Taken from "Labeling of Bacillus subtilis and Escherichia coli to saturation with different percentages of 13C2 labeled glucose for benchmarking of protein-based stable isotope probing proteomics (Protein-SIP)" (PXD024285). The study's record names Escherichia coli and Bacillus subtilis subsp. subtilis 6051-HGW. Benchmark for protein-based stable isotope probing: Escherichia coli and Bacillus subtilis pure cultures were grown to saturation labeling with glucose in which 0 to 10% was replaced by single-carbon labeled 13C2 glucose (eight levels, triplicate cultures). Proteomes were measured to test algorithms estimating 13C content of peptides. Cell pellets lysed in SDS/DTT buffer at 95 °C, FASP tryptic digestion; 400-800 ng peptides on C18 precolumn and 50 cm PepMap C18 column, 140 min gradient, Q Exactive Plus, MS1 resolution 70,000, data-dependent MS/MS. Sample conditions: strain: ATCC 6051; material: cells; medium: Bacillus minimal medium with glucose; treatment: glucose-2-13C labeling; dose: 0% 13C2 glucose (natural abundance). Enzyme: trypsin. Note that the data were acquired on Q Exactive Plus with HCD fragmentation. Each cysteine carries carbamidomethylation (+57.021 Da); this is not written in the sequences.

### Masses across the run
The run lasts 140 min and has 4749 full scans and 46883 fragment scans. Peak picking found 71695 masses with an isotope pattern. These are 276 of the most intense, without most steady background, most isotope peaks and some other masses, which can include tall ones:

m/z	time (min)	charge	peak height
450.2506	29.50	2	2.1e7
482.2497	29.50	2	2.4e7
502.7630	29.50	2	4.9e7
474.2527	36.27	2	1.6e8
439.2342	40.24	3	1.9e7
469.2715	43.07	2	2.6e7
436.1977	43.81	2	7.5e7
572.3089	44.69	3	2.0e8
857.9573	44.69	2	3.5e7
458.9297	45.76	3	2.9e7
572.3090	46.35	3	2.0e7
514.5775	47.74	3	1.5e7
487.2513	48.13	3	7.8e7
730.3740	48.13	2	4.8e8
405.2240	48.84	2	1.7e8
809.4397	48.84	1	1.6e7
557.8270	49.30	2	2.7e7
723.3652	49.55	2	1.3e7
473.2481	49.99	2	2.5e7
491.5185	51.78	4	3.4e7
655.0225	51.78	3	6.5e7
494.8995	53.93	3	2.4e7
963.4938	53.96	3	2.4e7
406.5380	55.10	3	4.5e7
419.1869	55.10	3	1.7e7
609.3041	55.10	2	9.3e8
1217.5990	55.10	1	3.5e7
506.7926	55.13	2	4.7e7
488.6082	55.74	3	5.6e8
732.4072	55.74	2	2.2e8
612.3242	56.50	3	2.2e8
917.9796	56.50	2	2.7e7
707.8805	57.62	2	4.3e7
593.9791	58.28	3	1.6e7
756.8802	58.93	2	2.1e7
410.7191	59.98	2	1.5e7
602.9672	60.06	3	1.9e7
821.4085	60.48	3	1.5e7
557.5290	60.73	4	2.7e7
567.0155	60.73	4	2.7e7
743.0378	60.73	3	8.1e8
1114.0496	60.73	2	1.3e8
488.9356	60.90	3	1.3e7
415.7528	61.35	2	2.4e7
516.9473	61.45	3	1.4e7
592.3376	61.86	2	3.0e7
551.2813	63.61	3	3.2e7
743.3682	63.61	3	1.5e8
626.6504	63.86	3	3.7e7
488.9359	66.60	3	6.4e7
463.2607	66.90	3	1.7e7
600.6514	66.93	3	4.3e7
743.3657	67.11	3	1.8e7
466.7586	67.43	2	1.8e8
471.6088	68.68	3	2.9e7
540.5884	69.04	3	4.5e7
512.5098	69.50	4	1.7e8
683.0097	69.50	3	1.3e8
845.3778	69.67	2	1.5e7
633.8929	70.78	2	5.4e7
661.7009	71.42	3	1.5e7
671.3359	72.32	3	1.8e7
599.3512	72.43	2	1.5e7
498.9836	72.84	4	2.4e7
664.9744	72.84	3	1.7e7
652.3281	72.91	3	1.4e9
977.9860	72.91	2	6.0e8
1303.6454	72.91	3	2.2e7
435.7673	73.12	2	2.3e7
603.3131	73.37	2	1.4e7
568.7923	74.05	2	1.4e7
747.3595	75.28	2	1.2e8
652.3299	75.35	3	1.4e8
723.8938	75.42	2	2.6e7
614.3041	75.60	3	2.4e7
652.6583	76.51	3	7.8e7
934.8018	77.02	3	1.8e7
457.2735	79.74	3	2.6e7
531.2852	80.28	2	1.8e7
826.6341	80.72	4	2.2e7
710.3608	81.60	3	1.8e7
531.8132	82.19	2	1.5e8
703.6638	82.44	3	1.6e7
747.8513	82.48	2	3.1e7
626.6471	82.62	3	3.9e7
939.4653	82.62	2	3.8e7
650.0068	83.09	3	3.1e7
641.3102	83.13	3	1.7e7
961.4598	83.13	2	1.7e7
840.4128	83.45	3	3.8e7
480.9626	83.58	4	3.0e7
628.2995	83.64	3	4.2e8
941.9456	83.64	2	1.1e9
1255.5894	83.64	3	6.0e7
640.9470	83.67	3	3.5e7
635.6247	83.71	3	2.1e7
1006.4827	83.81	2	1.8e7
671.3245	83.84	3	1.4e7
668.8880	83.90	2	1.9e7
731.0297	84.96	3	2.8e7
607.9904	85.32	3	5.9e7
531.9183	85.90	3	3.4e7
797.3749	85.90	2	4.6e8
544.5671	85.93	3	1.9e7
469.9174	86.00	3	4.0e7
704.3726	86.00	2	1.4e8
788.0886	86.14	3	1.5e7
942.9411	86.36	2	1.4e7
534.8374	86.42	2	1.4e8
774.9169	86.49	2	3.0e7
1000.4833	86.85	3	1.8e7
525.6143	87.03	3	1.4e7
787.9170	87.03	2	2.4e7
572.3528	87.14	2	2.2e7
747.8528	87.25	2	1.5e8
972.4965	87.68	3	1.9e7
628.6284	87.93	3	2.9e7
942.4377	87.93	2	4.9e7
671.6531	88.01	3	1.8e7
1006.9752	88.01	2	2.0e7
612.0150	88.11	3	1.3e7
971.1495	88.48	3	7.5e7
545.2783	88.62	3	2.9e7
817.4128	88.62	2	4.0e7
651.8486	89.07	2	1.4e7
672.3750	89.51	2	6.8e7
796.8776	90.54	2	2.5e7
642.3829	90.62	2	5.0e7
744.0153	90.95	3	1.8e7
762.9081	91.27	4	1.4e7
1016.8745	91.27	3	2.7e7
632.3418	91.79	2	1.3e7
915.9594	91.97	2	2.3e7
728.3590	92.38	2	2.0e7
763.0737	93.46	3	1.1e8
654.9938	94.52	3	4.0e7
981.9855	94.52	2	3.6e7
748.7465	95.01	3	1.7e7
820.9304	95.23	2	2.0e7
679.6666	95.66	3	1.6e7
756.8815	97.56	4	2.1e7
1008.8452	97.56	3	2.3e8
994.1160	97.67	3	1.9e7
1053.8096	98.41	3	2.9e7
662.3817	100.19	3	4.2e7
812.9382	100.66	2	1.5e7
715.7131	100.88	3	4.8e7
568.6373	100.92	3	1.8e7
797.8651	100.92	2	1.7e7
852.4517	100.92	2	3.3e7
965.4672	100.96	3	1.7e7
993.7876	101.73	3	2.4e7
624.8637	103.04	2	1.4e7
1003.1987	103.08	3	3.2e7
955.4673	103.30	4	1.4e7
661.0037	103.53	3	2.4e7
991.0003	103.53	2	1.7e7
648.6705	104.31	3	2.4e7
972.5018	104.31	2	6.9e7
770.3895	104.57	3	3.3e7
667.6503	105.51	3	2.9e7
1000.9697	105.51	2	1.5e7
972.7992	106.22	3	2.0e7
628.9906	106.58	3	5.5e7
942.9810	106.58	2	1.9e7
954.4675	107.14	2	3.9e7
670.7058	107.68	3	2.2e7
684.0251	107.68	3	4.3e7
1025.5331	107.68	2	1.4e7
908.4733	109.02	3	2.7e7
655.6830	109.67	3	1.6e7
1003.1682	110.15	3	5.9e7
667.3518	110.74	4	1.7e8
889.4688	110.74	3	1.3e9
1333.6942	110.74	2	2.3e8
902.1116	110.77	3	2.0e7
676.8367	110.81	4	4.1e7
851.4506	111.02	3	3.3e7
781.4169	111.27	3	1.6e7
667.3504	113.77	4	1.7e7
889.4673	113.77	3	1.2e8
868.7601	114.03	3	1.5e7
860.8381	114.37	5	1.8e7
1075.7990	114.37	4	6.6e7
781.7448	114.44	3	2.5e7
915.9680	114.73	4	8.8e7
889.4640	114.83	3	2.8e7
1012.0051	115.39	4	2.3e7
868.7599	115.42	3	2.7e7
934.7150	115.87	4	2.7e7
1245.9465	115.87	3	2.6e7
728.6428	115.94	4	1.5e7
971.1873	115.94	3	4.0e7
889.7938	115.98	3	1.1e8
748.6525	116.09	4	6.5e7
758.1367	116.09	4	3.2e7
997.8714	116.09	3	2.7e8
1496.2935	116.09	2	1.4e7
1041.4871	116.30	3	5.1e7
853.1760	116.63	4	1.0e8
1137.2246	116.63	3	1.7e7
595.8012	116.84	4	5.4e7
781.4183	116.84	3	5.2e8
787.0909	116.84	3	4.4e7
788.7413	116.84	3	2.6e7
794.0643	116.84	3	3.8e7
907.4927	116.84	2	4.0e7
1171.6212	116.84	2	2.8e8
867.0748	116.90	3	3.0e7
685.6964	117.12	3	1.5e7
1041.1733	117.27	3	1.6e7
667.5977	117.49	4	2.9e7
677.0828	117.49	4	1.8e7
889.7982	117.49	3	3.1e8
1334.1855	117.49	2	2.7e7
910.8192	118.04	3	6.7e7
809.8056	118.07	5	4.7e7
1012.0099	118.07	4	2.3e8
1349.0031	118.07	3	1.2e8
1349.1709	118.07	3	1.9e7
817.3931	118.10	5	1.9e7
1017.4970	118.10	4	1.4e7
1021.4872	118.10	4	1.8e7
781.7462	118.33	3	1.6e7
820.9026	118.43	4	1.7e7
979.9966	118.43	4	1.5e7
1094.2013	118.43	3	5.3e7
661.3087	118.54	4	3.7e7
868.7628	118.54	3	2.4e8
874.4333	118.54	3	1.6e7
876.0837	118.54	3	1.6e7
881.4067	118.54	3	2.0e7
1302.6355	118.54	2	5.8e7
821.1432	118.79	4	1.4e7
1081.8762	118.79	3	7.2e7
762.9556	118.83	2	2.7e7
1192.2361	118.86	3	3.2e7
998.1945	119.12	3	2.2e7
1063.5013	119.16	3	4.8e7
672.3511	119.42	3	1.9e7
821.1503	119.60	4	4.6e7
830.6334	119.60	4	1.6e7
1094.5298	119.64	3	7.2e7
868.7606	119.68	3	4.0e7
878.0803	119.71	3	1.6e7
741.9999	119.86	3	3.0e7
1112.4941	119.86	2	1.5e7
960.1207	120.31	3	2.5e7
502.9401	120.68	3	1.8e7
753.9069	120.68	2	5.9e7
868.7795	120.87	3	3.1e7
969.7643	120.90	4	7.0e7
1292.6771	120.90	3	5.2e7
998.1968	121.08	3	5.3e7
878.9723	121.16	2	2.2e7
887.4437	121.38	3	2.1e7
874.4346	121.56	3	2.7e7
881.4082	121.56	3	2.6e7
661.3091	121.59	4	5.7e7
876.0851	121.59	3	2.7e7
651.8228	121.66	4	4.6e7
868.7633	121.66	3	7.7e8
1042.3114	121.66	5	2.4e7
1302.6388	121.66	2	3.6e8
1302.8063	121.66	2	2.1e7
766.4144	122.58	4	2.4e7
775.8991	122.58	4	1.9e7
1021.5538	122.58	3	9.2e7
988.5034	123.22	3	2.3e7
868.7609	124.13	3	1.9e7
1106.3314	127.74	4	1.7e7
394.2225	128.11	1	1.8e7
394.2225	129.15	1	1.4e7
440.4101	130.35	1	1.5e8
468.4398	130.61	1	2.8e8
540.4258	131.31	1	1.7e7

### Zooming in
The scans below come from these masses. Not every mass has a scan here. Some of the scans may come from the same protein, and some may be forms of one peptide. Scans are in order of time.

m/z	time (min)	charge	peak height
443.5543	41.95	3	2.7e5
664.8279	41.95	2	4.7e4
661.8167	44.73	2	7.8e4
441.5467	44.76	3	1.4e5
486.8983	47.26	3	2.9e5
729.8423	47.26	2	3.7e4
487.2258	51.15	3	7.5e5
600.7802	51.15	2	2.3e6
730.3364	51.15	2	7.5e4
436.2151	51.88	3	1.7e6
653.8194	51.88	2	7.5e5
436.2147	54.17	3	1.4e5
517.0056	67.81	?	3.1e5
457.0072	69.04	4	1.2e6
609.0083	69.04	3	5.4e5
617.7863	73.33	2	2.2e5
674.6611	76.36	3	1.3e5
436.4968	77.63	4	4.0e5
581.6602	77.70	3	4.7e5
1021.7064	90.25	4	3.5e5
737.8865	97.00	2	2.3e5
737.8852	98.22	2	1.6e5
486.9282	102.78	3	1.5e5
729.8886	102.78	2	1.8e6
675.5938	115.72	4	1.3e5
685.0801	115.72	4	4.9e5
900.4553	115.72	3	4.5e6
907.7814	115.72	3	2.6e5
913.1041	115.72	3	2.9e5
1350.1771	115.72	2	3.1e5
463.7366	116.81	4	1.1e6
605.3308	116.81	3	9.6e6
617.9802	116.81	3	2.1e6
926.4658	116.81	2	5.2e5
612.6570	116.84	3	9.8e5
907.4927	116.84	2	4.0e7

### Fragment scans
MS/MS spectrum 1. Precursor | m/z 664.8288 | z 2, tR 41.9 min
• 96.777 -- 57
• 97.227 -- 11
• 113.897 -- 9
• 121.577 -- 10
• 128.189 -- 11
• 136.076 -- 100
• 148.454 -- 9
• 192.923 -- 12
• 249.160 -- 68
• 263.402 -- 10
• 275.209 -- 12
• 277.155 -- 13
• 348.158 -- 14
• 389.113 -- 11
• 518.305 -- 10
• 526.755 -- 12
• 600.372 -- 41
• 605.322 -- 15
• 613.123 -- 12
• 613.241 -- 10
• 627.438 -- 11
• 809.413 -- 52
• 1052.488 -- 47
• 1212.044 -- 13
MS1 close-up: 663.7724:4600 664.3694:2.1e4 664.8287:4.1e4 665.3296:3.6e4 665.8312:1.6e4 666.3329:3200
Sequences that fit:
  YLNEGFSGGEKK, 0.90
From: Vegetative protein 296 (sufC, P80866)
Peak identities: 136.08 is Y immonium, 249.16 is a2, 275.21 is y2, 277.16 is b2, 526.76 is y10^2+, 605.32 is y6, 809.41 is y8, 1052.49 is y10

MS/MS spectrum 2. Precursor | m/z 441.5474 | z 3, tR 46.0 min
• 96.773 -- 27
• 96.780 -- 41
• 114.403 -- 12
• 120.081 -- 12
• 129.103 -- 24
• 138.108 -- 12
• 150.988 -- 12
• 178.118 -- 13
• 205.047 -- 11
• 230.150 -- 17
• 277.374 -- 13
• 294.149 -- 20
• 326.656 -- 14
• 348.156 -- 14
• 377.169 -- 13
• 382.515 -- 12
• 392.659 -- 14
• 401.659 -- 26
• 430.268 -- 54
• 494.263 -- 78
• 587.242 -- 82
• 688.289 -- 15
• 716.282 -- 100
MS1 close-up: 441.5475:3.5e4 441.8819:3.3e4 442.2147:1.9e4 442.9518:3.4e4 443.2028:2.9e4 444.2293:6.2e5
Sequences that fit:
  REEGDEISLM(+15.99)K, 0.90
From: Vegetative protein 296 (sufC, P80866)
Peak identities: 129.10 is y1-18, 230.15 is y2-64, 294.15 is y2, 348.16 is internal SLM(+15.99), 430.27 is y4-64, 494.26 is y4, 587.24 is b5, 688.29 is a6, 716.28 is b6

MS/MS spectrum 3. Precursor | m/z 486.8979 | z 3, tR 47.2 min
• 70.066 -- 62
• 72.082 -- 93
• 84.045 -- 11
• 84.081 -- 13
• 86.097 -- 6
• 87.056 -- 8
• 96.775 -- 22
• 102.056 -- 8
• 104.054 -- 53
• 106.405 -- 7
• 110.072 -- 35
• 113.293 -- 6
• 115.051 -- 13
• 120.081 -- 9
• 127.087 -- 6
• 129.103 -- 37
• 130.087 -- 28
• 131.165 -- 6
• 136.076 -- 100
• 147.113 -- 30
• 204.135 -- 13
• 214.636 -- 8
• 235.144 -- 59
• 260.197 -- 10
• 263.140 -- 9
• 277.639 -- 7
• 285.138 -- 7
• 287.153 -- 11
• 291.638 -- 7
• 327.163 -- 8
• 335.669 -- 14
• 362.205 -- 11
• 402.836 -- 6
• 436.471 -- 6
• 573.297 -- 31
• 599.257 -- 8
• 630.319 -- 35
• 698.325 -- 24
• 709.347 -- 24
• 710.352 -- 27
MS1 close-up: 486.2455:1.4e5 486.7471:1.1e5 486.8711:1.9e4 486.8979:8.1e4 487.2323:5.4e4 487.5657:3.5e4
Sequences that fit:
  GGEFHAVMGPNGTGK, 0.99
From: Vegetative protein 296 (sufC, P80866)
Peak identities: 70.07 is P immonium, 72.08 is V immonium, 84.05 is E-18 immonium, 84.08 is K-17 immonium, 87.06 is a2, 102.06 is E immonium, 104.05 is M immonium, 110.07 is H immonium, 115.05 is b2, 120.08 is F immonium, 129.10 is y1-18, 130.09 is y1-17, 147.11 is y1, 204.14 is y2, 287.15 is y6^2+, 362.21 is y4, 573.30 is y6, 599.26 is b6, 630.32 is y7, 698.33 is b7

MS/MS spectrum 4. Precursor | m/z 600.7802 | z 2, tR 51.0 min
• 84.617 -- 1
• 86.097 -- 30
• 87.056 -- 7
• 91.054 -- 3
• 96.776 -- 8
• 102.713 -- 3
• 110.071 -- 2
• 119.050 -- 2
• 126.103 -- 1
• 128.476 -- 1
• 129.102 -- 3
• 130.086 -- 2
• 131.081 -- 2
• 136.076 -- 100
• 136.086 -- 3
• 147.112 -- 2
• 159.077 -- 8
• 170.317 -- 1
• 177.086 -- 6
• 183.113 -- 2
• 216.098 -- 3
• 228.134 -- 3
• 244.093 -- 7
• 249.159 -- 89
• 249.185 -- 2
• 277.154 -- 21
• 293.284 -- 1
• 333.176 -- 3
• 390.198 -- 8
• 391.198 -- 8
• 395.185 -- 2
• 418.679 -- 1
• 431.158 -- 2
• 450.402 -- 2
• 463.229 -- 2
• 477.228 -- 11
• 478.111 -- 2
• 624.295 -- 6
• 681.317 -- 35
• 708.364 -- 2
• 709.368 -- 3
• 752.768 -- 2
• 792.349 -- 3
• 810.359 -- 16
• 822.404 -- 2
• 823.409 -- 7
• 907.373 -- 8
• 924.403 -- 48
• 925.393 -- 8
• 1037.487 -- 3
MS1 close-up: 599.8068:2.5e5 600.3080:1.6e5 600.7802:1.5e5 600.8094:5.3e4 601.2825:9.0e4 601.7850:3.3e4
Compared with scan 1, this peptide measures about 128.10 Da lighter. Shared peaks include scan 1's b2. Moved by the same mass: that scan's y2 to 147.11 (y1 here), y6 to 477.23 (y5 here), y8 to 681.32 (y7 here), y10 to 924.40 (y9 here).
Sequences that fit:
  YLNEGFSGGEK, 0.99
From: Vegetative protein 296 (sufC, P80866)
Peak identities: 86.10 is L/I immonium, 87.06 is N immonium, 129.10 is y1-18, 130.09 is y1-17, 136.08 is Y immonium, 147.11 is y1, 216.10 is internal NE-28, 228.13 is internal LN, 244.09 is internal NE, 249.16 is a2, 277.15 is b2, 333.18 is y3, 390.20 is y4, 391.20 is b3, 477.23 is y5, 624.30 is y6, 681.32 is y7, 792.35 is y8-18, 810.36 is y8, 907.37 is y9-17, 924.40 is y9, 925.39 is b9, 1037.49 is y10

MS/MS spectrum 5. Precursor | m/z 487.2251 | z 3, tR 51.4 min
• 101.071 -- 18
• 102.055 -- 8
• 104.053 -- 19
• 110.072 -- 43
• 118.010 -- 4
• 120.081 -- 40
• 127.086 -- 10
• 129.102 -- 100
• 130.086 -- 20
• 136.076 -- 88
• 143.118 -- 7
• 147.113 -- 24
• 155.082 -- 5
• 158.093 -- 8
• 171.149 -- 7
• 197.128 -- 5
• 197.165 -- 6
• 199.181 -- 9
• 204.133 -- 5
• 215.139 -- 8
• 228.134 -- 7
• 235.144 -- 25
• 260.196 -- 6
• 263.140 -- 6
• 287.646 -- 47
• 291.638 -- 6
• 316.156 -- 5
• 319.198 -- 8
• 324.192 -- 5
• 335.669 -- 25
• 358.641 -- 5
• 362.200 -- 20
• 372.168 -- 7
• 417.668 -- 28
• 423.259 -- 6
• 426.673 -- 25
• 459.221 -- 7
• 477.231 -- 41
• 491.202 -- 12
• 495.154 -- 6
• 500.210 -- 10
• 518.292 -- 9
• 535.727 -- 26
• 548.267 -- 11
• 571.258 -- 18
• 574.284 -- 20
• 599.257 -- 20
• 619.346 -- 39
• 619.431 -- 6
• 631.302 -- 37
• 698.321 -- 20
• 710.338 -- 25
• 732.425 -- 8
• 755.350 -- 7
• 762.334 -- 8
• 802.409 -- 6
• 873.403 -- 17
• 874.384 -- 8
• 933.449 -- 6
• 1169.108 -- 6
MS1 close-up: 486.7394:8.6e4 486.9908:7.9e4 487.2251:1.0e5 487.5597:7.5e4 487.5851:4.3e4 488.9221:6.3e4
Compared with scan 3, this peptide measures about 0.98 Da heavier. Shared peaks include scan 3's b6, b7, y1, y2 and y4. Shifted by that mass, divided by the ion's charge: scan 3's y6 to 574.28, y6^2+ to 287.65, y7 to 631.30.
Sequences that fit:
  GGEFHAVMGPN(+0.98)GTGK, 0.98
From: Vegetative protein 296 (sufC, P80866)
Peak identities: 102.06 is E immonium, 104.05 is M immonium, 110.07 is H immonium, 120.08 is F immonium, 129.10 is y1-18, 130.09 is y1-17, 147.11 is y1, 204.13 is y2, 287.65 is y6^2+, 316.16 is y7^2+, 362.20 is y4, 459.22 is y5-18, 477.23 is y5, 571.26 is a6, 574.28 is y6, 599.26 is b6, 631.30 is y7, 698.32 is b7, 762.33 is y8

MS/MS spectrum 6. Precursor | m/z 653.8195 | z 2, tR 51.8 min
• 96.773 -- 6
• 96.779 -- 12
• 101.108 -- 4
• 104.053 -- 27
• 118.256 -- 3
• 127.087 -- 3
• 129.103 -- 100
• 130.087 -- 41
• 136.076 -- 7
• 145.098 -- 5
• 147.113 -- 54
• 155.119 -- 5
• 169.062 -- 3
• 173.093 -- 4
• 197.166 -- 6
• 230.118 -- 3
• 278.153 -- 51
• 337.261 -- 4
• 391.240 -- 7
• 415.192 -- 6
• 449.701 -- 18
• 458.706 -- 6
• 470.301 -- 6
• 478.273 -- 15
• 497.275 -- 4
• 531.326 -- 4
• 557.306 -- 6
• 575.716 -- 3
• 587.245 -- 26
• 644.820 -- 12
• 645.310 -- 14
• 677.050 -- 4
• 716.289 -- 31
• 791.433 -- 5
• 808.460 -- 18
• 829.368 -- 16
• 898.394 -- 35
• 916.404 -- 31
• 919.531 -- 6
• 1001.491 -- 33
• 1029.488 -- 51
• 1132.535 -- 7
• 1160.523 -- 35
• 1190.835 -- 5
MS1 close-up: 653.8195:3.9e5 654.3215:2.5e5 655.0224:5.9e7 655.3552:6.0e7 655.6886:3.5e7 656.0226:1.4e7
Relative to scan 2, this peptide measures about 16.00 Da lighter. Shared peaks include scan 2's b5 and b6. Moved by the same mass: that scan's y2 to 278.15, y4 to 478.27.
Sequences that fit:
  REEGDEISLMK, 0.99
From: Vegetative protein 296 (sufC, P80866)
Peak identities: 101.11 is K immonium, 104.05 is M immonium, 129.10 is y1-18, 130.09 is y1-17, 147.11 is y1, 278.15 is y2, 391.24 is y3, 415.19 is b3, 449.70 is b8-18^2+, 458.71 is b8^2+, 478.27 is y4, 587.25 is b5, 644.82 is precursor-18^2+, 645.31 is precursor-17^2+, 716.29 is b6, 829.37 is b7, 898.39 is b8-18, 916.40 is b8, 1001.49 is a9, 1029.49 is b9, 1132.54 is y10-18, 1160.52 is b10

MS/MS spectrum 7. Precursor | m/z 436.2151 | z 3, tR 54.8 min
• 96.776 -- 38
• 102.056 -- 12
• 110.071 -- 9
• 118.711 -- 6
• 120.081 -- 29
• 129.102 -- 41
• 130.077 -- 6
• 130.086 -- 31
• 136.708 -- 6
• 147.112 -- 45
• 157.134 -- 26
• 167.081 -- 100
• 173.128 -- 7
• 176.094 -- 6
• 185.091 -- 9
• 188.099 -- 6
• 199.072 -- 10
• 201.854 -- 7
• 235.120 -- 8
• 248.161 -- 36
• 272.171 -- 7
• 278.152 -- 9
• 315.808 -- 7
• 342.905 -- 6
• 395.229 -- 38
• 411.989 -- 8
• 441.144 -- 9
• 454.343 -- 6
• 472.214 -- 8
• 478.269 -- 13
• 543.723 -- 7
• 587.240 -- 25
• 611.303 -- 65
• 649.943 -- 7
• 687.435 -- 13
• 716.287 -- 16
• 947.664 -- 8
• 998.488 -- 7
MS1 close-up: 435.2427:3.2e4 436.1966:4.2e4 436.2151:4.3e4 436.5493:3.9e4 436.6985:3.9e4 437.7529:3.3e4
Same neutral mass as scan 6, at another charge, but 3 min later. Recurring here: that scan's b5, b6, y1, y2 and y4.
Sequences that fit:
  REEGDEISLMK, 0.99
From: Vegetative protein 296 (sufC, P80866)
Peak identities: 102.06 is E immonium, 129.10 is y1-18, 130.09 is y1-17, 147.11 is y1, 278.15 is y2, 472.21 is b4, 478.27 is y4, 587.24 is b5, 716.29 is b6

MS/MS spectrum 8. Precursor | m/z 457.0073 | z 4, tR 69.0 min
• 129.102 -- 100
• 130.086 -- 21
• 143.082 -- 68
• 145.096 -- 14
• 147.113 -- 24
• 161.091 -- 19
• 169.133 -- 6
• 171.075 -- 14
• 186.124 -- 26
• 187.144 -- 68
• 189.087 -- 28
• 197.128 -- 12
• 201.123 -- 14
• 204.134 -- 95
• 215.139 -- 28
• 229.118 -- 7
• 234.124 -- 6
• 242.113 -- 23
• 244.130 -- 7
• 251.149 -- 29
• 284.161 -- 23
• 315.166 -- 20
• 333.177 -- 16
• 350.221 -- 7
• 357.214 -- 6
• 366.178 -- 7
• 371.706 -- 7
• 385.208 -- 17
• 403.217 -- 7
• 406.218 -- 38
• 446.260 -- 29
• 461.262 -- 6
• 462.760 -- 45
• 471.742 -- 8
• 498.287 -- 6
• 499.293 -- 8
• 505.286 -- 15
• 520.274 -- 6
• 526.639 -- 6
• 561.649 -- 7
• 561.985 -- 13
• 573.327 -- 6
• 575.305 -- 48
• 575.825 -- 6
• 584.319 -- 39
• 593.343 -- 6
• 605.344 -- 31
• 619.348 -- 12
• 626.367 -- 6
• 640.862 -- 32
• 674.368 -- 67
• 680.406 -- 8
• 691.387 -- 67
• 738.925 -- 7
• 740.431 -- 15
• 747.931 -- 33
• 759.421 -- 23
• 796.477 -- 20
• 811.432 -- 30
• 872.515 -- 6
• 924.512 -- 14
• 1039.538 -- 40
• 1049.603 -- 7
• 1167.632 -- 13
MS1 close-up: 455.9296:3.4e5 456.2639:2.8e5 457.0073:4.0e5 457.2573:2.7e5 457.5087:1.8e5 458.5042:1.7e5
Sequences that fit:
  AASTLTIKDLHVEIEGK, 0.99
From: Vegetative protein 296 (sufC, P80866)
Peak identities: 129.10 is y1-18, 130.09 is y1-17, 143.08 is b2, 147.11 is y1, 161.09 is internal ST-28, 171.08 is internal ST-18, 186.12 is y2-18, 187.14 is internal TL-28, 189.09 is internal ST, 197.13 is internal TL-18, 201.12 is internal DL-28, 204.13 is y2, 215.14 is internal TL, 229.12 is internal DL, 244.13 is internal KD, 251.15 is internal LH, 315.17 is y3-18, 333.18 is y3, 350.22 is internal LHV, 357.21 is internal IKD, 366.18 is internal DLH, 403.22 is internal STLT, 406.22 is y7^2+, 446.26 is y4, 461.26 is y12^3+, 462.76 is y8^2+, 498.29 is b14^3+, 520.27 is y9^2+, 561.65 is y15^3+, 561.99 is y15^3+ iso1, 575.31 is y5, 584.32 is y10^2+, 640.86 is y11^2+, 674.37 is y6, 691.39 is y12^2+, 738.93 is y13-18^2+, 747.93 is y13^2+, 811.43 is y7, 924.51 is y8, 1039.54 is y9, 1167.63 is y10

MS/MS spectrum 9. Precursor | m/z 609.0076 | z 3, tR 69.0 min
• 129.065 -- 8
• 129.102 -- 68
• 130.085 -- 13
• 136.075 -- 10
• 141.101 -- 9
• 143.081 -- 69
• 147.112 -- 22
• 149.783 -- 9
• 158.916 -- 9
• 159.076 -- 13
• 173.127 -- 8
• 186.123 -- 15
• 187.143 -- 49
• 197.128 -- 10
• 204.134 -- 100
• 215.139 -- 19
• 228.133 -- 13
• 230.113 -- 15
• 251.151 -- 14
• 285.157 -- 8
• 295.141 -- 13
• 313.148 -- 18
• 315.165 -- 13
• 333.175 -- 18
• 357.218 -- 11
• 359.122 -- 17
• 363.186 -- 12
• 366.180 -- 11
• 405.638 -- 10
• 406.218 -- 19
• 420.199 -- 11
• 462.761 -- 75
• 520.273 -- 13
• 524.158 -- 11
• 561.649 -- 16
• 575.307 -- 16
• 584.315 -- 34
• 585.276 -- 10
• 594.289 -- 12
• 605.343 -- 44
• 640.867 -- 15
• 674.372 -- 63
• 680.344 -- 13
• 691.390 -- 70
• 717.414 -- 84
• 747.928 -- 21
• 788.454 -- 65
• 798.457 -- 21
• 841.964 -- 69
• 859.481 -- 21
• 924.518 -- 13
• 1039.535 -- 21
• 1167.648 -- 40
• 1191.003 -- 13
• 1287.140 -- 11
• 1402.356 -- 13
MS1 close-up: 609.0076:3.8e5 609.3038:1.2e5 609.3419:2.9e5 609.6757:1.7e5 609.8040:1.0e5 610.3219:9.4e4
Same neutral mass as scan 8, at another charge and at about the same time. The peaks in common include scan 8's y9, y9^2+, y10, y10^2+, y11^2+, y12^2+, y13^2+ and y15^3+.
Sequences that fit:
  AASTLTIKDLHVEIEGK, 0.99
From: Vegetative protein 296 (sufC, P80866)
Peak identities: 129.10 is y1-18, 130.09 is y1-17, 143.08 is b2, 147.11 is y1, 159.08 is internal AS, 186.12 is y2-18, 187.14 is internal TL-28, 197.13 is internal TL-18, 204.13 is y2, 215.14 is internal TL, 230.11 is b3, 251.15 is internal LH, 313.15 is b4-18, 315.17 is y3-18, 333.18 is y3, 366.18 is internal DLH, 406.22 is y7^2+, 462.76 is y8^2+, 520.27 is y9^2+, 561.65 is y15^3+, 575.31 is y5, 584.32 is y10^2+, 640.87 is y11^2+, 674.37 is y6, 691.39 is y12^2+, 747.93 is y13^2+, 798.46 is y14^2+, 841.96 is y15^2+, 924.52 is y8, 1039.54 is y9, 1167.65 is y10
Probably mixed in: AGDDAAGLAISEK (2+), giving 129.07 is b2, 359.12 is b4, 363.19 is y3, 717.41 is y7, 788.45 is y8

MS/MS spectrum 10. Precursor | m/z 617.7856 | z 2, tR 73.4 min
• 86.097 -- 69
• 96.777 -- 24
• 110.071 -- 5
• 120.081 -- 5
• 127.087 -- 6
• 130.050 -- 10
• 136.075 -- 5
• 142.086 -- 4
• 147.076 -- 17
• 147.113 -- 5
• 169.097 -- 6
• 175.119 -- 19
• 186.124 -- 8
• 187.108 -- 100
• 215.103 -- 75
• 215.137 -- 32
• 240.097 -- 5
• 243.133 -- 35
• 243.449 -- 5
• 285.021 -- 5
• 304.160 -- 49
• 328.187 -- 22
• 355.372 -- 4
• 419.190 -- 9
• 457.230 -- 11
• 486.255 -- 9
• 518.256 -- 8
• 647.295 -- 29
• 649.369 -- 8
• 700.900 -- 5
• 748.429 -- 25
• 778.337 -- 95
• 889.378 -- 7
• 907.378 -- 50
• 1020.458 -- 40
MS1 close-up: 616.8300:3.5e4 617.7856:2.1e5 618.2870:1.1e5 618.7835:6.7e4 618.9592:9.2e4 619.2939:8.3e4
Sequences that fit:
  DVLEMEVDER, 0.99
From: Vegetative protein 296 (sufC, P80866)
Peak identities: 86.10 is L/I immonium, 175.12 is y1, 187.11 is a2, 215.10 is b2, 215.14 is internal LE-28, 243.13 is internal LE, 304.16 is y2, 328.19 is b3, 419.19 is y3, 457.23 is b4, 518.26 is y4, 647.30 is y5, 778.34 is y6, 889.38 is y7-18, 907.38 is y7, 1020.46 is y8

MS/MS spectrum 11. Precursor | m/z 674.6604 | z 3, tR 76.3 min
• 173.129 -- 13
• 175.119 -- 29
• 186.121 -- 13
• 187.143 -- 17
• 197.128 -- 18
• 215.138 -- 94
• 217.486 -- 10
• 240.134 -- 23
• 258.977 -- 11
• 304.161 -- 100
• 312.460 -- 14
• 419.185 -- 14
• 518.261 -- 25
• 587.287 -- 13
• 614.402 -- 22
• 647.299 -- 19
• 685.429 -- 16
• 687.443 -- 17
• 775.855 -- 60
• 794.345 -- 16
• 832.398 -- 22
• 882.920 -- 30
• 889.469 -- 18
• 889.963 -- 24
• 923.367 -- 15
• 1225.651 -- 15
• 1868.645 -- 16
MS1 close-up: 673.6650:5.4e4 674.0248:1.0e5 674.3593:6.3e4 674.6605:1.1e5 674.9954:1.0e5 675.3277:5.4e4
Against scan 10, this peptide measures about 787.40 Da heavier. Recurring here: scan 10's y1, y2, y3, y4 and y5.
Sequences that fit:
  GSITLDGKDVLEM(+15.99)EVDER, 0.99
From: Vegetative protein 296 (sufC, P80866)
Peak identities: 175.12 is y1, 187.14 is internal IT-28, 197.13 is internal IT-18, 215.14 is internal IT, 240.13 is b3-18, 304.16 is y2, 419.19 is y3, 518.26 is y4, 647.30 is y5, 775.86 is y13^2+, 794.35 is y6, 832.40 is y14^2+, 882.92 is y15^2+, 923.37 is y7

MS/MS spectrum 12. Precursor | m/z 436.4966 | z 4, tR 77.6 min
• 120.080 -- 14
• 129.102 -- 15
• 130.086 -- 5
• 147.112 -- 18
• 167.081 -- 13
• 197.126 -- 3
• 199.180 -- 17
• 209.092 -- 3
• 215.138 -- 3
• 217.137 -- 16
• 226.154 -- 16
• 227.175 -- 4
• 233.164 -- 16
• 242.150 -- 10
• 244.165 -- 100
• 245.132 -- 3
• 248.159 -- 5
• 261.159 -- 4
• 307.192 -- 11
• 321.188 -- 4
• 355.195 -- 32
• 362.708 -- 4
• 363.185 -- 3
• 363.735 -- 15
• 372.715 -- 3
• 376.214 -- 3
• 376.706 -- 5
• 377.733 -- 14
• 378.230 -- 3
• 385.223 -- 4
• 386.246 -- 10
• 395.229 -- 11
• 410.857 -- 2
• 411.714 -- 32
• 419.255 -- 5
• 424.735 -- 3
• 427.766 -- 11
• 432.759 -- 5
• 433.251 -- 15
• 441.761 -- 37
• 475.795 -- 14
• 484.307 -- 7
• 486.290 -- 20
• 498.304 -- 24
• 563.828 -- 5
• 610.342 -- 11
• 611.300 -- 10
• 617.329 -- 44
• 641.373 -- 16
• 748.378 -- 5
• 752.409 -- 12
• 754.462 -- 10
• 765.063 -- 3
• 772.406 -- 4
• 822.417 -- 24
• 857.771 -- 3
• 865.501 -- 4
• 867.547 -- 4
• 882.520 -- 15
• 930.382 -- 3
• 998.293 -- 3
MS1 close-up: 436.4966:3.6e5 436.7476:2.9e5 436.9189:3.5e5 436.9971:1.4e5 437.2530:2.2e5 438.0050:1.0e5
Sequences that fit:
  KRNEILQLMMIEPK, 0.99
From: Vegetative protein 296 (sufC, P80866)
Peak identities: 129.10 is y1-18, 130.09 is y1-17, 147.11 is y1, 199.18 is internal IL-28, 217.14 is internal LM-28, 226.15 is y2-18, 227.18 is internal IL, 242.15 is internal LQ, 244.17 is y2, 245.13 is internal LM, 321.19 is b5^2+, 355.20 is y3-18, 376.21 is b9^3+, 377.73 is b6^2+, 432.76 is b7-18^2+, 433.25 is b7-17^2+, 441.76 is b7^2+, 486.29 is y4, 498.30 is b8^2+, 563.83 is b9^2+, 617.33 is y5, 641.37 is b5, 748.38 is y6, 754.46 is b6, 865.50 is b7-17, 882.52 is b7

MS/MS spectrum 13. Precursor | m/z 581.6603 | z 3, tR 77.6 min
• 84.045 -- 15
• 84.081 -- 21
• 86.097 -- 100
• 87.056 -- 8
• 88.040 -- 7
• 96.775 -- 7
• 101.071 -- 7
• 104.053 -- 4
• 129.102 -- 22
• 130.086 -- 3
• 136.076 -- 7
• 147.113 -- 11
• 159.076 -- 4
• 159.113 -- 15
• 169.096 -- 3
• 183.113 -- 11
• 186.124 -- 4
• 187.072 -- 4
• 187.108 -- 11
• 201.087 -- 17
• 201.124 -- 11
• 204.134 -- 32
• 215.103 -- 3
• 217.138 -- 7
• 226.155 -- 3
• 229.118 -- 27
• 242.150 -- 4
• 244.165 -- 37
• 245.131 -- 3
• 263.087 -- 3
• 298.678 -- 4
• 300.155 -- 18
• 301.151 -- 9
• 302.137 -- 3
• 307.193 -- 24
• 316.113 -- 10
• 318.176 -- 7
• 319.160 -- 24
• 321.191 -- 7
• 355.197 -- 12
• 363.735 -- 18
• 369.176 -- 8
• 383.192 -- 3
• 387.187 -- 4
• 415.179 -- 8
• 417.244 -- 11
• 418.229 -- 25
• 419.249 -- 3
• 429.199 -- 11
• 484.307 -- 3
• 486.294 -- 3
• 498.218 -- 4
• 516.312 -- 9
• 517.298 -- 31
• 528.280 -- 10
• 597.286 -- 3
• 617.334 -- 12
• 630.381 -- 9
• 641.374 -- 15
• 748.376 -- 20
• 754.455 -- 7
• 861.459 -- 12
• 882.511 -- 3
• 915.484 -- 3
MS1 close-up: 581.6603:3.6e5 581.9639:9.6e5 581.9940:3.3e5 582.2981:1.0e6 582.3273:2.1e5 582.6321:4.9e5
Same neutral mass as scan 12, in a different charge state and at about the same time. The peaks in common include that scan's b5^2+, b6, b7, y1, y2, y4, y5 and y6.
Sequences that fit:
  KRNEILQLMMIEPK, 0.99
From: Vegetative protein 296 (sufC, P80866)
Peak identities: 84.05 is E-18 immonium, 84.08 is K-17 immonium, 86.10 is L/I immonium, 87.06 is N immonium, 101.07 is Q immonium, 104.05 is M immonium, 129.10 is y1-18, 130.09 is y1-17, 147.11 is y1, 187.11 is y3^2+, 226.16 is y2-18, 244.17 is y2, 321.19 is b5^2+, 355.20 is y3-18, 486.29 is y4, 617.33 is y5, 641.37 is b5, 748.38 is y6, 754.46 is b6, 861.46 is y7, 882.51 is b7

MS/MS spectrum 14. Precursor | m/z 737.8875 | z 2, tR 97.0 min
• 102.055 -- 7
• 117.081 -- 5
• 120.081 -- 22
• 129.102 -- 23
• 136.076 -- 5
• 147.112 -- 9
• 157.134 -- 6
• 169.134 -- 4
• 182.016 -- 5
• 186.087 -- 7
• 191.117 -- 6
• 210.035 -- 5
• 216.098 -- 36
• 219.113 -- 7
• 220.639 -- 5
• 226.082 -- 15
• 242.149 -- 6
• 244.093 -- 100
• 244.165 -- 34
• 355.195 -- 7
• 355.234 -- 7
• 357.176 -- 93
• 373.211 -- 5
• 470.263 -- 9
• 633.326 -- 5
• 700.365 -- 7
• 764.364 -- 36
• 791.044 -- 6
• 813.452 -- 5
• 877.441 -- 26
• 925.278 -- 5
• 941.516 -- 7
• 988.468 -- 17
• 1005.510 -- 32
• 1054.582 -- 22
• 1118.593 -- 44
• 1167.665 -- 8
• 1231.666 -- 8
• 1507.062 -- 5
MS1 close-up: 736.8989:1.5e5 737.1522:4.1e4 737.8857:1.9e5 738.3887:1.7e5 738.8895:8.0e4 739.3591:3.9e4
Sequences that fit:
  NEILQLMM(+15.99)IEPK, 0.90
  NEILQLM(+15.99)MIEPK, 0.05
Positional isomers that this scan does not fully resolve.
From: Vegetative protein 296 (sufC, P80866)
Peak identities (top candidate): 102.06 is E immonium, 129.10 is y1-18, 147.11 is y1, 216.10 is a2, 226.08 is b2-18, 242.15 is internal LQ, 244.09 is b2, 244.17 is y2, 355.20 is y3-18, 355.23 is internal ILQ, 357.18 is b3, 373.21 is y3, 470.26 is b4, 633.33 is y5, 700.37 is y6-64, 764.36 is y6, 813.45 is y7-64, 941.52 is y8-64, 1005.51 is y8, 1118.59 is y9, 1231.67 is y10

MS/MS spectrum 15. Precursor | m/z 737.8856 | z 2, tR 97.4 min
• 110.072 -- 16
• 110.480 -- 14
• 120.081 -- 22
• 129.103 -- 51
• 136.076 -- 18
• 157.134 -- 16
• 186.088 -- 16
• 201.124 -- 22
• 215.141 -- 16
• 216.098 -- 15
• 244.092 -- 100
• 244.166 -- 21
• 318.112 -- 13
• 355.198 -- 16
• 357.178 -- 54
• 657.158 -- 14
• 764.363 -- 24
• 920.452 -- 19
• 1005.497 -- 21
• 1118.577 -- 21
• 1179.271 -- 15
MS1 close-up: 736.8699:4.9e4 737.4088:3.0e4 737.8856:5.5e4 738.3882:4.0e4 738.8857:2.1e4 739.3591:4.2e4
Sequences that fit:
  NEILQLM(+15.99)MIEPK, 0.45
  NEILQLMM(+15.99)IEPK, 0.45
Positional isomers that this scan does not fully resolve.
From: Vegetative protein 296 (sufC, P80866)
Peak identities (top candidate): 129.10 is y1-18, 216.10 is a2, 244.09 is b2, 244.17 is y2, 355.20 is y3-18, 357.18 is b3, 764.36 is y6, 1005.50 is y8, 1118.58 is y9

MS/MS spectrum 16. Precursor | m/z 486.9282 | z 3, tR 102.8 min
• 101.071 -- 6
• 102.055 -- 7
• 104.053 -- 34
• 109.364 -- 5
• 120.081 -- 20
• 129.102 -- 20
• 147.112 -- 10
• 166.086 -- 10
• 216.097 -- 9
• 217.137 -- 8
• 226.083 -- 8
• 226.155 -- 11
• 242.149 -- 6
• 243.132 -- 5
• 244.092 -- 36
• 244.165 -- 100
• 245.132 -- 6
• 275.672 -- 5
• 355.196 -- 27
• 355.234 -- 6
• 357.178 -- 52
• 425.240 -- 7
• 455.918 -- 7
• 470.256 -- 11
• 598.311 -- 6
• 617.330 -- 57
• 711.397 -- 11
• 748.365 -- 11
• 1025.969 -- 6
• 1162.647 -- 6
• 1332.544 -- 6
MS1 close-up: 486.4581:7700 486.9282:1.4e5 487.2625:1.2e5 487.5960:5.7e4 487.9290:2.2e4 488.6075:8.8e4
Relative to scan 14, the neutral mass is about 16.00 Da lighter. Recurring here: scan 14's b2, b3, b4, y1 and y2. Shifted by that mass: scan 14's y5 to 617.33, y6 to 748.37.
Sequences that fit:
  NEILQLMMIEPK, 0.99
From: Vegetative protein 296 (sufC, P80866)
Peak identities: 101.07 is Q immonium, 102.06 is E immonium, 104.05 is M immonium, 129.10 is y1-18, 147.11 is y1, 216.10 is a2, 217.14 is internal LM-28, 226.08 is b2-18, 226.16 is y2-18, 242.15 is internal LQ, 243.13 is internal EI, 244.09 is b2, 244.17 is y2, 245.13 is internal LM, 355.20 is y3-18, 355.23 is internal ILQ, 357.18 is b3, 470.26 is b4, 598.31 is b5, 617.33 is y5, 711.40 is b6, 748.37 is y6

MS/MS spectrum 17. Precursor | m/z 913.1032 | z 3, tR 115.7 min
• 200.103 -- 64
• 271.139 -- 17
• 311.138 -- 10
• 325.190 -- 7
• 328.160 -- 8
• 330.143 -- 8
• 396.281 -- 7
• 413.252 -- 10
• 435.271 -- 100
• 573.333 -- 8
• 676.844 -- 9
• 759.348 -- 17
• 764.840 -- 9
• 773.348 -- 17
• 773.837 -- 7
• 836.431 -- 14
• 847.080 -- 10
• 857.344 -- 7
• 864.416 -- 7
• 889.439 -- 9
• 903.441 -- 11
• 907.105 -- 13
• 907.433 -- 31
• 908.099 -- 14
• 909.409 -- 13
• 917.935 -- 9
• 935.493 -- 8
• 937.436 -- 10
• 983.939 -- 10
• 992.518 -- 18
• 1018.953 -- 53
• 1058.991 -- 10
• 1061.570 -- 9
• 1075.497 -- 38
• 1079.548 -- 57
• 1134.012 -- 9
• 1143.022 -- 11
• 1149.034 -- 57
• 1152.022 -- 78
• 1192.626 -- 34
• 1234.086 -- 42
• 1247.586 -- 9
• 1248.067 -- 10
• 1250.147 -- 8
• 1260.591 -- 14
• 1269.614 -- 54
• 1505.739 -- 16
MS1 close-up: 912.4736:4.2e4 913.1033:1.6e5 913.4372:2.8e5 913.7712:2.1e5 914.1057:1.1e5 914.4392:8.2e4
Sequences that fit:
  AQAGLFLAMQYPSEISGVTNADFLR plus a calcium ion in place of two protons (+37.947 Da), site not determined, 0.90
From: Vegetative protein 296 (sufC, P80866)
Peak identities: 200.10 is b2, 271.14 is b3, 311.14 is b4-17, 328.16 is b4, 435.27 is y3, 836.43 is y7, 907.11 is precursor-18^3+, 907.43 is precursor-17^3+, 909.41 is y16-17^2+, 935.49 is y8, 992.52 is y9, 1018.95 is y18^2+, 1075.50 is y19^2+, 1079.55 is y10, 1149.03 is y20^2+, 1192.63 is y11, 1234.09 is y22^2+, 1260.59 is y23-18^2+, 1269.61 is y23^2+

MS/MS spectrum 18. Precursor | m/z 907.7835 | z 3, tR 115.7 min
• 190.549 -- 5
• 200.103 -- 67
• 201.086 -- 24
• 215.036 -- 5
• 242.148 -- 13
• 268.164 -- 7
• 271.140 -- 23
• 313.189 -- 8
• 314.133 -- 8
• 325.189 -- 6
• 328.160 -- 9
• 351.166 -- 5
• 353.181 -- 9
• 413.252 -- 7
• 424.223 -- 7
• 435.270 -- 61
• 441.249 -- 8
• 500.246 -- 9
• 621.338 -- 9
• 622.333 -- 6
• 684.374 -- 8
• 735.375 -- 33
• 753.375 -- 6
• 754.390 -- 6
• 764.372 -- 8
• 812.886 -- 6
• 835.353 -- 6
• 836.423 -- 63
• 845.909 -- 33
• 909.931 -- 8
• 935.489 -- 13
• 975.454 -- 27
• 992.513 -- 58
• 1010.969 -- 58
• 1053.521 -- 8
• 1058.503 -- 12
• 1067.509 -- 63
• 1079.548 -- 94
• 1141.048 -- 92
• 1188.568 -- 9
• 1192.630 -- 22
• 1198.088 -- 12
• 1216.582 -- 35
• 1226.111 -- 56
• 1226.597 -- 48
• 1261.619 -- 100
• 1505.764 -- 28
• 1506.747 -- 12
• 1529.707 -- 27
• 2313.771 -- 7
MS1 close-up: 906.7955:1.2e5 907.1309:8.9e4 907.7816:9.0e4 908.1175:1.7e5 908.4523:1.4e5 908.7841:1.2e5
Sequences that fit: none found

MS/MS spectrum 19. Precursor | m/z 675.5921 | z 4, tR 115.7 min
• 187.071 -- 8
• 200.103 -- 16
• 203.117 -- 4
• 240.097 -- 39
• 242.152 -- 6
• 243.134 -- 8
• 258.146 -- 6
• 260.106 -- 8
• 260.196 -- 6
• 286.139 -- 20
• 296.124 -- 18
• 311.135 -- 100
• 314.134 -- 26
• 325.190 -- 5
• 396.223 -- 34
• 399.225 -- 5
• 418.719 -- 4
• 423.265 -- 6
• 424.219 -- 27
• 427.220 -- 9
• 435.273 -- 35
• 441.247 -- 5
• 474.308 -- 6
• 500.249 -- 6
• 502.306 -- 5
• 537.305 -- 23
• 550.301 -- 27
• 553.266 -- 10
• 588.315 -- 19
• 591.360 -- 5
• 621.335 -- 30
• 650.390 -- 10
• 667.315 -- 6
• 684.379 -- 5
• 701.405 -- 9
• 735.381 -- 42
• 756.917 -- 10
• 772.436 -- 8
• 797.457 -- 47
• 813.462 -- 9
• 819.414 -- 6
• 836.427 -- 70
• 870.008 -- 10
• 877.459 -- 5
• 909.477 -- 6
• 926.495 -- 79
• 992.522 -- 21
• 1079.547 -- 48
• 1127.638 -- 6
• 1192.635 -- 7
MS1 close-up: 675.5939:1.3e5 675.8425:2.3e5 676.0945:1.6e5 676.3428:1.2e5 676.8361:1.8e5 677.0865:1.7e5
Relative to scan 17, the neutral mass is about 37.95 Da lighter. Recurring here: that scan's b2, y3, y7, y9, y10 and y11.
Sequences that fit:
  AQAGLFLAMQYPSEISGVTNADFLR, 0.99
From: Vegetative protein 296 (sufC, P80866)
Peak identities: 187.07 is internal AD, 200.10 is b2, 242.15 is internal AGL, 243.13 is internal EI, 258.15 is internal ISG, 260.11 is internal MQ, 296.12 is internal PSE-18, 311.14 is b4-17, 314.13 is internal PSE, 418.72 is y7^2+, 424.22 is b5-17, 427.22 is internal PSEI, 435.27 is y3, 441.25 is b5, 550.30 is y4, 588.32 is b6, 621.34 is y5, 684.38 is b7-17, 701.41 is b7, 735.38 is y6, 772.44 is b8, 819.41 is y7-17, 836.43 is y7, 992.52 is y9, 1079.55 is y10, 1192.64 is y11

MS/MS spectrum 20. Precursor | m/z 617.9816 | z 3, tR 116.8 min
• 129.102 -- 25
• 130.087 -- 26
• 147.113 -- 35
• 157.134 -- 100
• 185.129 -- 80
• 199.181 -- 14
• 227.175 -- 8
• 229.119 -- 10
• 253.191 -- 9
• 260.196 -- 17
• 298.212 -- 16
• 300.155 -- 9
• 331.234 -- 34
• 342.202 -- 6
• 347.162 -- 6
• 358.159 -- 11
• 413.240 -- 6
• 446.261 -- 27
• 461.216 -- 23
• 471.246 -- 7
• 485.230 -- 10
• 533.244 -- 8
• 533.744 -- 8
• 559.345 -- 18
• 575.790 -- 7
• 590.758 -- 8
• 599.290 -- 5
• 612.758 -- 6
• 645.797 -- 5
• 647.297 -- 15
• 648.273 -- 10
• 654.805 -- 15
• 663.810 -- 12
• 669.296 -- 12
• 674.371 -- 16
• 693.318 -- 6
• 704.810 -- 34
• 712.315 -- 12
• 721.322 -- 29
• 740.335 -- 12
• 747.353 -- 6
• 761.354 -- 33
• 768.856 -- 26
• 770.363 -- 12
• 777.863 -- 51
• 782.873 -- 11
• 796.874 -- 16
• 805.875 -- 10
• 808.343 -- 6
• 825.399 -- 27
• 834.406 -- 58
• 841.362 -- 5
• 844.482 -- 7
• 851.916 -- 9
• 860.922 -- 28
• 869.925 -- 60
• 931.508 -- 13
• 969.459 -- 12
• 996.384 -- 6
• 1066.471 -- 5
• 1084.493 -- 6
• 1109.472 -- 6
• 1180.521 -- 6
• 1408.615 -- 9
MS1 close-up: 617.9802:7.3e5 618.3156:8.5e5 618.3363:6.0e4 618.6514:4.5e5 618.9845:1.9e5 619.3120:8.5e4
Sequences that fit:
  IAILDEIDSGLDIDALK and a calcium ion in place of two protons (+37.947 Da), position not fixed by the fragments, 0.90
From: Vegetative protein 296 (sufC, P80866)
Peak identities: 129.10 is y1-18, 130.09 is y1-17, 147.11 is y1, 157.13 is a2, 185.13 is b2, 199.18 is internal IL-28, 227.18 is internal IL, 229.12 is internal LD, 260.20 is y2, 298.21 is b3, 300.16 is internal IDA, 331.23 is y3, 342.20 is internal ILD, 358.16 is internal LDE, 413.24 is internal AILD, 446.26 is y4, 471.25 is internal ILDE, 533.74 is y10-18^2+, 559.35 is y5, 599.29 is y11^2+, 654.81 is y12-18^2+, 663.81 is y12^2+, 674.37 is y6, 712.32 is y13-18^2+, 721.32 is y13^2+, 768.86 is y14-18^2+, 777.86 is y14^2+, 825.40 is y15-18^2+, 834.41 is y15^2+, 844.48 is y8, 860.92 is y16-18^2+, 869.93 is y16^2+, 931.51 is y9, 1066.47 is y10-18, 1084.49 is y10

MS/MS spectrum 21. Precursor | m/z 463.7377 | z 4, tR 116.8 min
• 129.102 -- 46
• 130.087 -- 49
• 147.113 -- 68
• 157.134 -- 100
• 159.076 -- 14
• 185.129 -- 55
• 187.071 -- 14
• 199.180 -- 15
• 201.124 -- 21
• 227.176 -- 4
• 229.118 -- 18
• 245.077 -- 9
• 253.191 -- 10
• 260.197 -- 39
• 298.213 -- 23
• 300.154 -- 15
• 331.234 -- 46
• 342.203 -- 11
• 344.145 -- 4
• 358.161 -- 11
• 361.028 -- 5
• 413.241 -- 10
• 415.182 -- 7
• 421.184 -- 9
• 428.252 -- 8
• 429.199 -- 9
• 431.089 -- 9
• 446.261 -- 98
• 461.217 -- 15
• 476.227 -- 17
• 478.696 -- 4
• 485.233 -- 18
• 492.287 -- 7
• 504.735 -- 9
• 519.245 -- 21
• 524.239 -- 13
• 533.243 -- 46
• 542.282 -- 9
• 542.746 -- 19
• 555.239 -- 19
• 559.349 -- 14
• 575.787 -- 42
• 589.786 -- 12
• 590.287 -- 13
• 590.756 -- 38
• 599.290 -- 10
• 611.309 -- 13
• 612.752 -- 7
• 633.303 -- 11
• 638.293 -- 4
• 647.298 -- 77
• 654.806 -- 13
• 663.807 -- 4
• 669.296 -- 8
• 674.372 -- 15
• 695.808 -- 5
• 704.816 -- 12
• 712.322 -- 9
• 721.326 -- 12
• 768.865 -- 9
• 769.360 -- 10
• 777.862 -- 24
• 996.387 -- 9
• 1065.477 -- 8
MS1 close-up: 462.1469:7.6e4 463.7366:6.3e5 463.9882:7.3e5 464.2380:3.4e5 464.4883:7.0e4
Same neutral mass as scan 20, in a different charge state and at about the same time. Shared peaks include scan 20's y3, y4, y5, y6, y11^2+, y12^2+, y13^2+ and y14^2+.
Sequences that fit:
  IAILDEIDSGLDIDALK and a calcium ion in place of two protons (+37.947 Da), position not fixed by the fragments, 0.90
From: Vegetative protein 296 (sufC, P80866)
Peak identities: 129.10 is y1-18, 130.09 is y1-17, 147.11 is y1, 157.13 is a2, 159.08 is internal DA-28, 185.13 is b2, 187.07 is internal DA, 199.18 is internal IL-28, 201.12 is internal LD-28, 227.18 is internal IL, 229.12 is internal LD, 245.08 is internal DE, 260.20 is y2, 298.21 is b3, 300.15 is internal IDA, 331.23 is y3, 342.20 is internal ILD, 344.15 is internal DID, 358.16 is internal LDE, 413.24 is internal AILD, 415.18 is internal DIDA, 428.25 is y4-18, 446.26 is y4, 542.75 is y10^2+, 559.35 is y5, 590.29 is y11-18^2+, 599.29 is y11^2+, 654.81 is y12-18^2+, 663.81 is y12^2+, 674.37 is y6, 712.32 is y13-18^2+, 721.33 is y13^2+, 768.87 is y14-18^2+, 769.36 is y14-18^2+ iso1, 777.86 is y14^2+, 1065.48 is b10

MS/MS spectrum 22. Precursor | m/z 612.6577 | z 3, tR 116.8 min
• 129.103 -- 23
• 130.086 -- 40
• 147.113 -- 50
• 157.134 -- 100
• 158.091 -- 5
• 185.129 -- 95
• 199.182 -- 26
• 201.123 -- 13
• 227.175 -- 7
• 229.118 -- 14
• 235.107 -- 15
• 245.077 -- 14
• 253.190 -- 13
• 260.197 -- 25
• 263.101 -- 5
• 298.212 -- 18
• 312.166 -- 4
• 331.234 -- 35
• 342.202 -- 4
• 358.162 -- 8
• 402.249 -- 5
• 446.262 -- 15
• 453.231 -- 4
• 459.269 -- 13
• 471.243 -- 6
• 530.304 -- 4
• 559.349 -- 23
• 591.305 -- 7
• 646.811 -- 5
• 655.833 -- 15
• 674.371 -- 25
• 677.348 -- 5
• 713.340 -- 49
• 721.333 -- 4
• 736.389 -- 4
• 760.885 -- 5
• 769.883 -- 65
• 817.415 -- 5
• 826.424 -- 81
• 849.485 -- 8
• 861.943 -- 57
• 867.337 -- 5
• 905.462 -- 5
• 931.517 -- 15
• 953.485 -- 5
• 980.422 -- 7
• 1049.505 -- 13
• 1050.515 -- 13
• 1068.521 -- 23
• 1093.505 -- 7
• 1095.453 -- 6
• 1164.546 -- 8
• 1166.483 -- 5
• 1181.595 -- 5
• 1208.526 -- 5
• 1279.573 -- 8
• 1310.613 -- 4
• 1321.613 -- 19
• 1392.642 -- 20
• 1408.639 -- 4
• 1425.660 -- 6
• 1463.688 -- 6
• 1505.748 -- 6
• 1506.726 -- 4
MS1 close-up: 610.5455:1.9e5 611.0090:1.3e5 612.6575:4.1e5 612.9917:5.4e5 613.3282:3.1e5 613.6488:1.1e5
Compared with scan 21, the neutral mass is about 15.97 Da lighter. Recurring here: that scan's b2, b3, y1, y2, y3, y4, y5 and y6. Moved by the same mass, divided by the ion's charge: that scan's b10 to 1049.51, y11^2+ to 591.31, y12^2+ to 655.83, y13^2+ to 713.34, y14^2+ to 769.88.
Sequences that fit:
  IAILDEIDSGLDIDALK and a sodium ion in place of a proton (+21.982 Da), position not fixed by the fragments, 0.90
From: Vegetative protein 296 (sufC, P80866)
Peak identities: 129.10 is y1-18, 130.09 is y1-17, 147.11 is y1, 157.13 is a2, 185.13 is b2, 199.18 is internal IL-28, 201.12 is internal LD-28, 227.18 is internal IL, 229.12 is internal LD, 245.08 is internal DE, 260.20 is y2, 298.21 is b3, 331.23 is y3, 342.20 is internal ILD, 358.16 is internal LDE, 446.26 is y4, 471.24 is internal ILDE, 559.35 is y5, 591.31 is y11^2+, 655.83 is y12^2+, 674.37 is y6, 713.34 is y13^2+, 760.89 is y14-18^2+, 769.88 is y14^2+, 817.42 is y15-18^2+, 826.42 is y15^2+, 861.94 is y16^2+, 905.46 is b8, 931.52 is y9, 1049.51 is b10, 1050.52 is y10-18, 1068.52 is y10, 1181.60 is y11, 1408.64 is y13-17, 1425.66 is y13, 1505.75 is b14

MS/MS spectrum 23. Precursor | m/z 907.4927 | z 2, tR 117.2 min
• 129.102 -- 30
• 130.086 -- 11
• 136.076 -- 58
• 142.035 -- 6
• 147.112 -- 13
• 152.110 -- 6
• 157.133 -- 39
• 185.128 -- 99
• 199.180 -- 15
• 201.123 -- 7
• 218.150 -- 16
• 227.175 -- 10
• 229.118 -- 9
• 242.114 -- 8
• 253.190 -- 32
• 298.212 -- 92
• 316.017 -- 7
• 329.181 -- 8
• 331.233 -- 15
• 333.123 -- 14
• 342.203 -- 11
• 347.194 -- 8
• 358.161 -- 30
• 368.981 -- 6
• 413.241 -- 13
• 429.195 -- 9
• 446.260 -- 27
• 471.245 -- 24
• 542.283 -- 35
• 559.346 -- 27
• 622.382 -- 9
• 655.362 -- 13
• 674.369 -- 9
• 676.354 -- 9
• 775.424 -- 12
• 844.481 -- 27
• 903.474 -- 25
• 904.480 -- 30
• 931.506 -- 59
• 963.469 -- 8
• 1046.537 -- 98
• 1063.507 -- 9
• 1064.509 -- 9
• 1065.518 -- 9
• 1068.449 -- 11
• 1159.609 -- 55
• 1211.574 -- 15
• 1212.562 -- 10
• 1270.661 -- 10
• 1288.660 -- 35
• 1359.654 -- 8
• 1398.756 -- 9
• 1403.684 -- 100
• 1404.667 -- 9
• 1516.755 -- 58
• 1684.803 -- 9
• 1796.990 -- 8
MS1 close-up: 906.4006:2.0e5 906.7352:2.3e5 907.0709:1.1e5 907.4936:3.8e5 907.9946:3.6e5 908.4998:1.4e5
Against scan 22, this peptide measures about 21.98 Da lighter. Shared peaks include scan 22's b2, b3, y1, y3, y4, y5, y6 and y9. Moved by the same mass: that scan's y10 to 1046.54, y11 to 1159.61, y13 to 1403.68.
Sequences that fit:
  IAILDEIDSGLDIDALK, 0.98
From: Vegetative protein 296 (sufC, P80866)
Peak identities: 129.10 is y1-18, 130.09 is y1-17, 147.11 is y1, 157.13 is a2, 185.13 is b2, 199.18 is internal IL-28, 201.12 is internal LD-28, 227.18 is internal IL, 229.12 is internal LD, 298.21 is b3, 331.23 is y3, 342.20 is internal ILD, 358.16 is internal LDE, 413.24 is internal AILD, 446.26 is y4, 471.25 is internal ILDE, 559.35 is y5, 655.36 is b6, 674.37 is y6, 844.48 is y8, 931.51 is y9, 1046.54 is y10, 1159.61 is y11, 1288.66 is y12, 1403.68 is y13
Probably mixed in: TCAVFGSGDTAYEFFCGAVDTLEAK (3+), giving 218.15 is y2, 333.12 is b3, 347.19 is y3, 676.35 is y6, 903.47 is y9, 1063.51 is y10

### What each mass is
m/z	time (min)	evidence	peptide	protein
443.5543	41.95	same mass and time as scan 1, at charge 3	YLNEGFSGGEKK	sufC
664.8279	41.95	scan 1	YLNEGFSGGEKK	sufC
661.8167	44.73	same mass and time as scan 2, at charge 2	REEGDEISLM(+15.99)K	sufC
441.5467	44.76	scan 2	REEGDEISLM(+15.99)K	sufC
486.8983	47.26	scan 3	GGEFHAVMGPNGTGK	sufC
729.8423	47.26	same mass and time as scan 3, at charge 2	GGEFHAVMGPNGTGK	sufC
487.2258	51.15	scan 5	GGEFHAVMGPN(+0.98)GTGK	sufC
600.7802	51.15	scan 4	YLNEGFSGGEK	sufC
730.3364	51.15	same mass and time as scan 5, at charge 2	GGEFHAVMGPN(+0.98)GTGK	sufC
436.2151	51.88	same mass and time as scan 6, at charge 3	REEGDEISLMK	sufC
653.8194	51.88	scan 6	REEGDEISLMK	sufC
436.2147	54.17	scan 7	REEGDEISLMK	sufC
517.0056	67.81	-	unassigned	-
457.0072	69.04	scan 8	AASTLTIKDLHVEIEGK	sufC
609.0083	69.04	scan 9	AASTLTIKDLHVEIEGK	sufC
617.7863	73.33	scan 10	DVLEMEVDER	sufC
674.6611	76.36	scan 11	GSITLDGKDVLEM(+15.99)EVDER	sufC
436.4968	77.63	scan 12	KRNEILQLMMIEPK	sufC
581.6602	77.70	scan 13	KRNEILQLMMIEPK	sufC
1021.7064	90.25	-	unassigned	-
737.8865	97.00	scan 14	NEILQLMM(+15.99)IEPK (site uncertain)	sufC
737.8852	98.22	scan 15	NEILQLM(+15.99)MIEPK (site uncertain)	sufC
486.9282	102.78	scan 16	NEILQLMMIEPK	sufC
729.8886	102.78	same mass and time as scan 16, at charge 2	NEILQLMMIEPK	sufC
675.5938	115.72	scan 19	AQAGLFLAMQYPSEISGVTNADFLR	sufC
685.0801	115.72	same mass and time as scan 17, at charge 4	AQAGLFLAMQYPSEISGVTNADFLR, carrying a calcium ion in place of two protons (+37.947 Da) at an undetermined site	sufC
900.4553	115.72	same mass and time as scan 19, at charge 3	AQAGLFLAMQYPSEISGVTNADFLR	sufC
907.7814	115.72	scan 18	unassigned	-
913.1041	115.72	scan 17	AQAGLFLAMQYPSEISGVTNADFLR plus a calcium ion in place of two protons (+37.947 Da), site not determined	sufC
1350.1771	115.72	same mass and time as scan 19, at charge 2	AQAGLFLAMQYPSEISGVTNADFLR	sufC
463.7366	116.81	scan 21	IAILDEIDSGLDIDALK + a calcium ion in place of two protons (+37.947 Da) (site open)	sufC
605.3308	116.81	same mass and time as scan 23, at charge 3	IAILDEIDSGLDIDALK	sufC
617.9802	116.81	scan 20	IAILDEIDSGLDIDALK plus a calcium ion in place of two protons (+37.947 Da), site not determined	sufC
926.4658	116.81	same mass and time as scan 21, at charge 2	IAILDEIDSGLDIDALK and a calcium ion in place of two protons (+37.947 Da), position not fixed by the fragments	sufC
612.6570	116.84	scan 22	IAILDEIDSGLDIDALK with a sodium ion in place of a proton (+21.982 Da) (unlocalised)	sufC
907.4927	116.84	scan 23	IAILDEIDSGLDIDALK	sufC

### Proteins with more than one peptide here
- Scans 1, 2, 3, 4, 5, 6, 7, 8, 9, 10, 11, 12, 13, 14, 15, 16, 17, 19, 20, 21, 22 and 23: 11 peptides of Vegetative protein 296 (sufC, P80866). These scans cover residues 2-18, 30-44, 62-104, 111-121 and 143-184 of its 261 residues.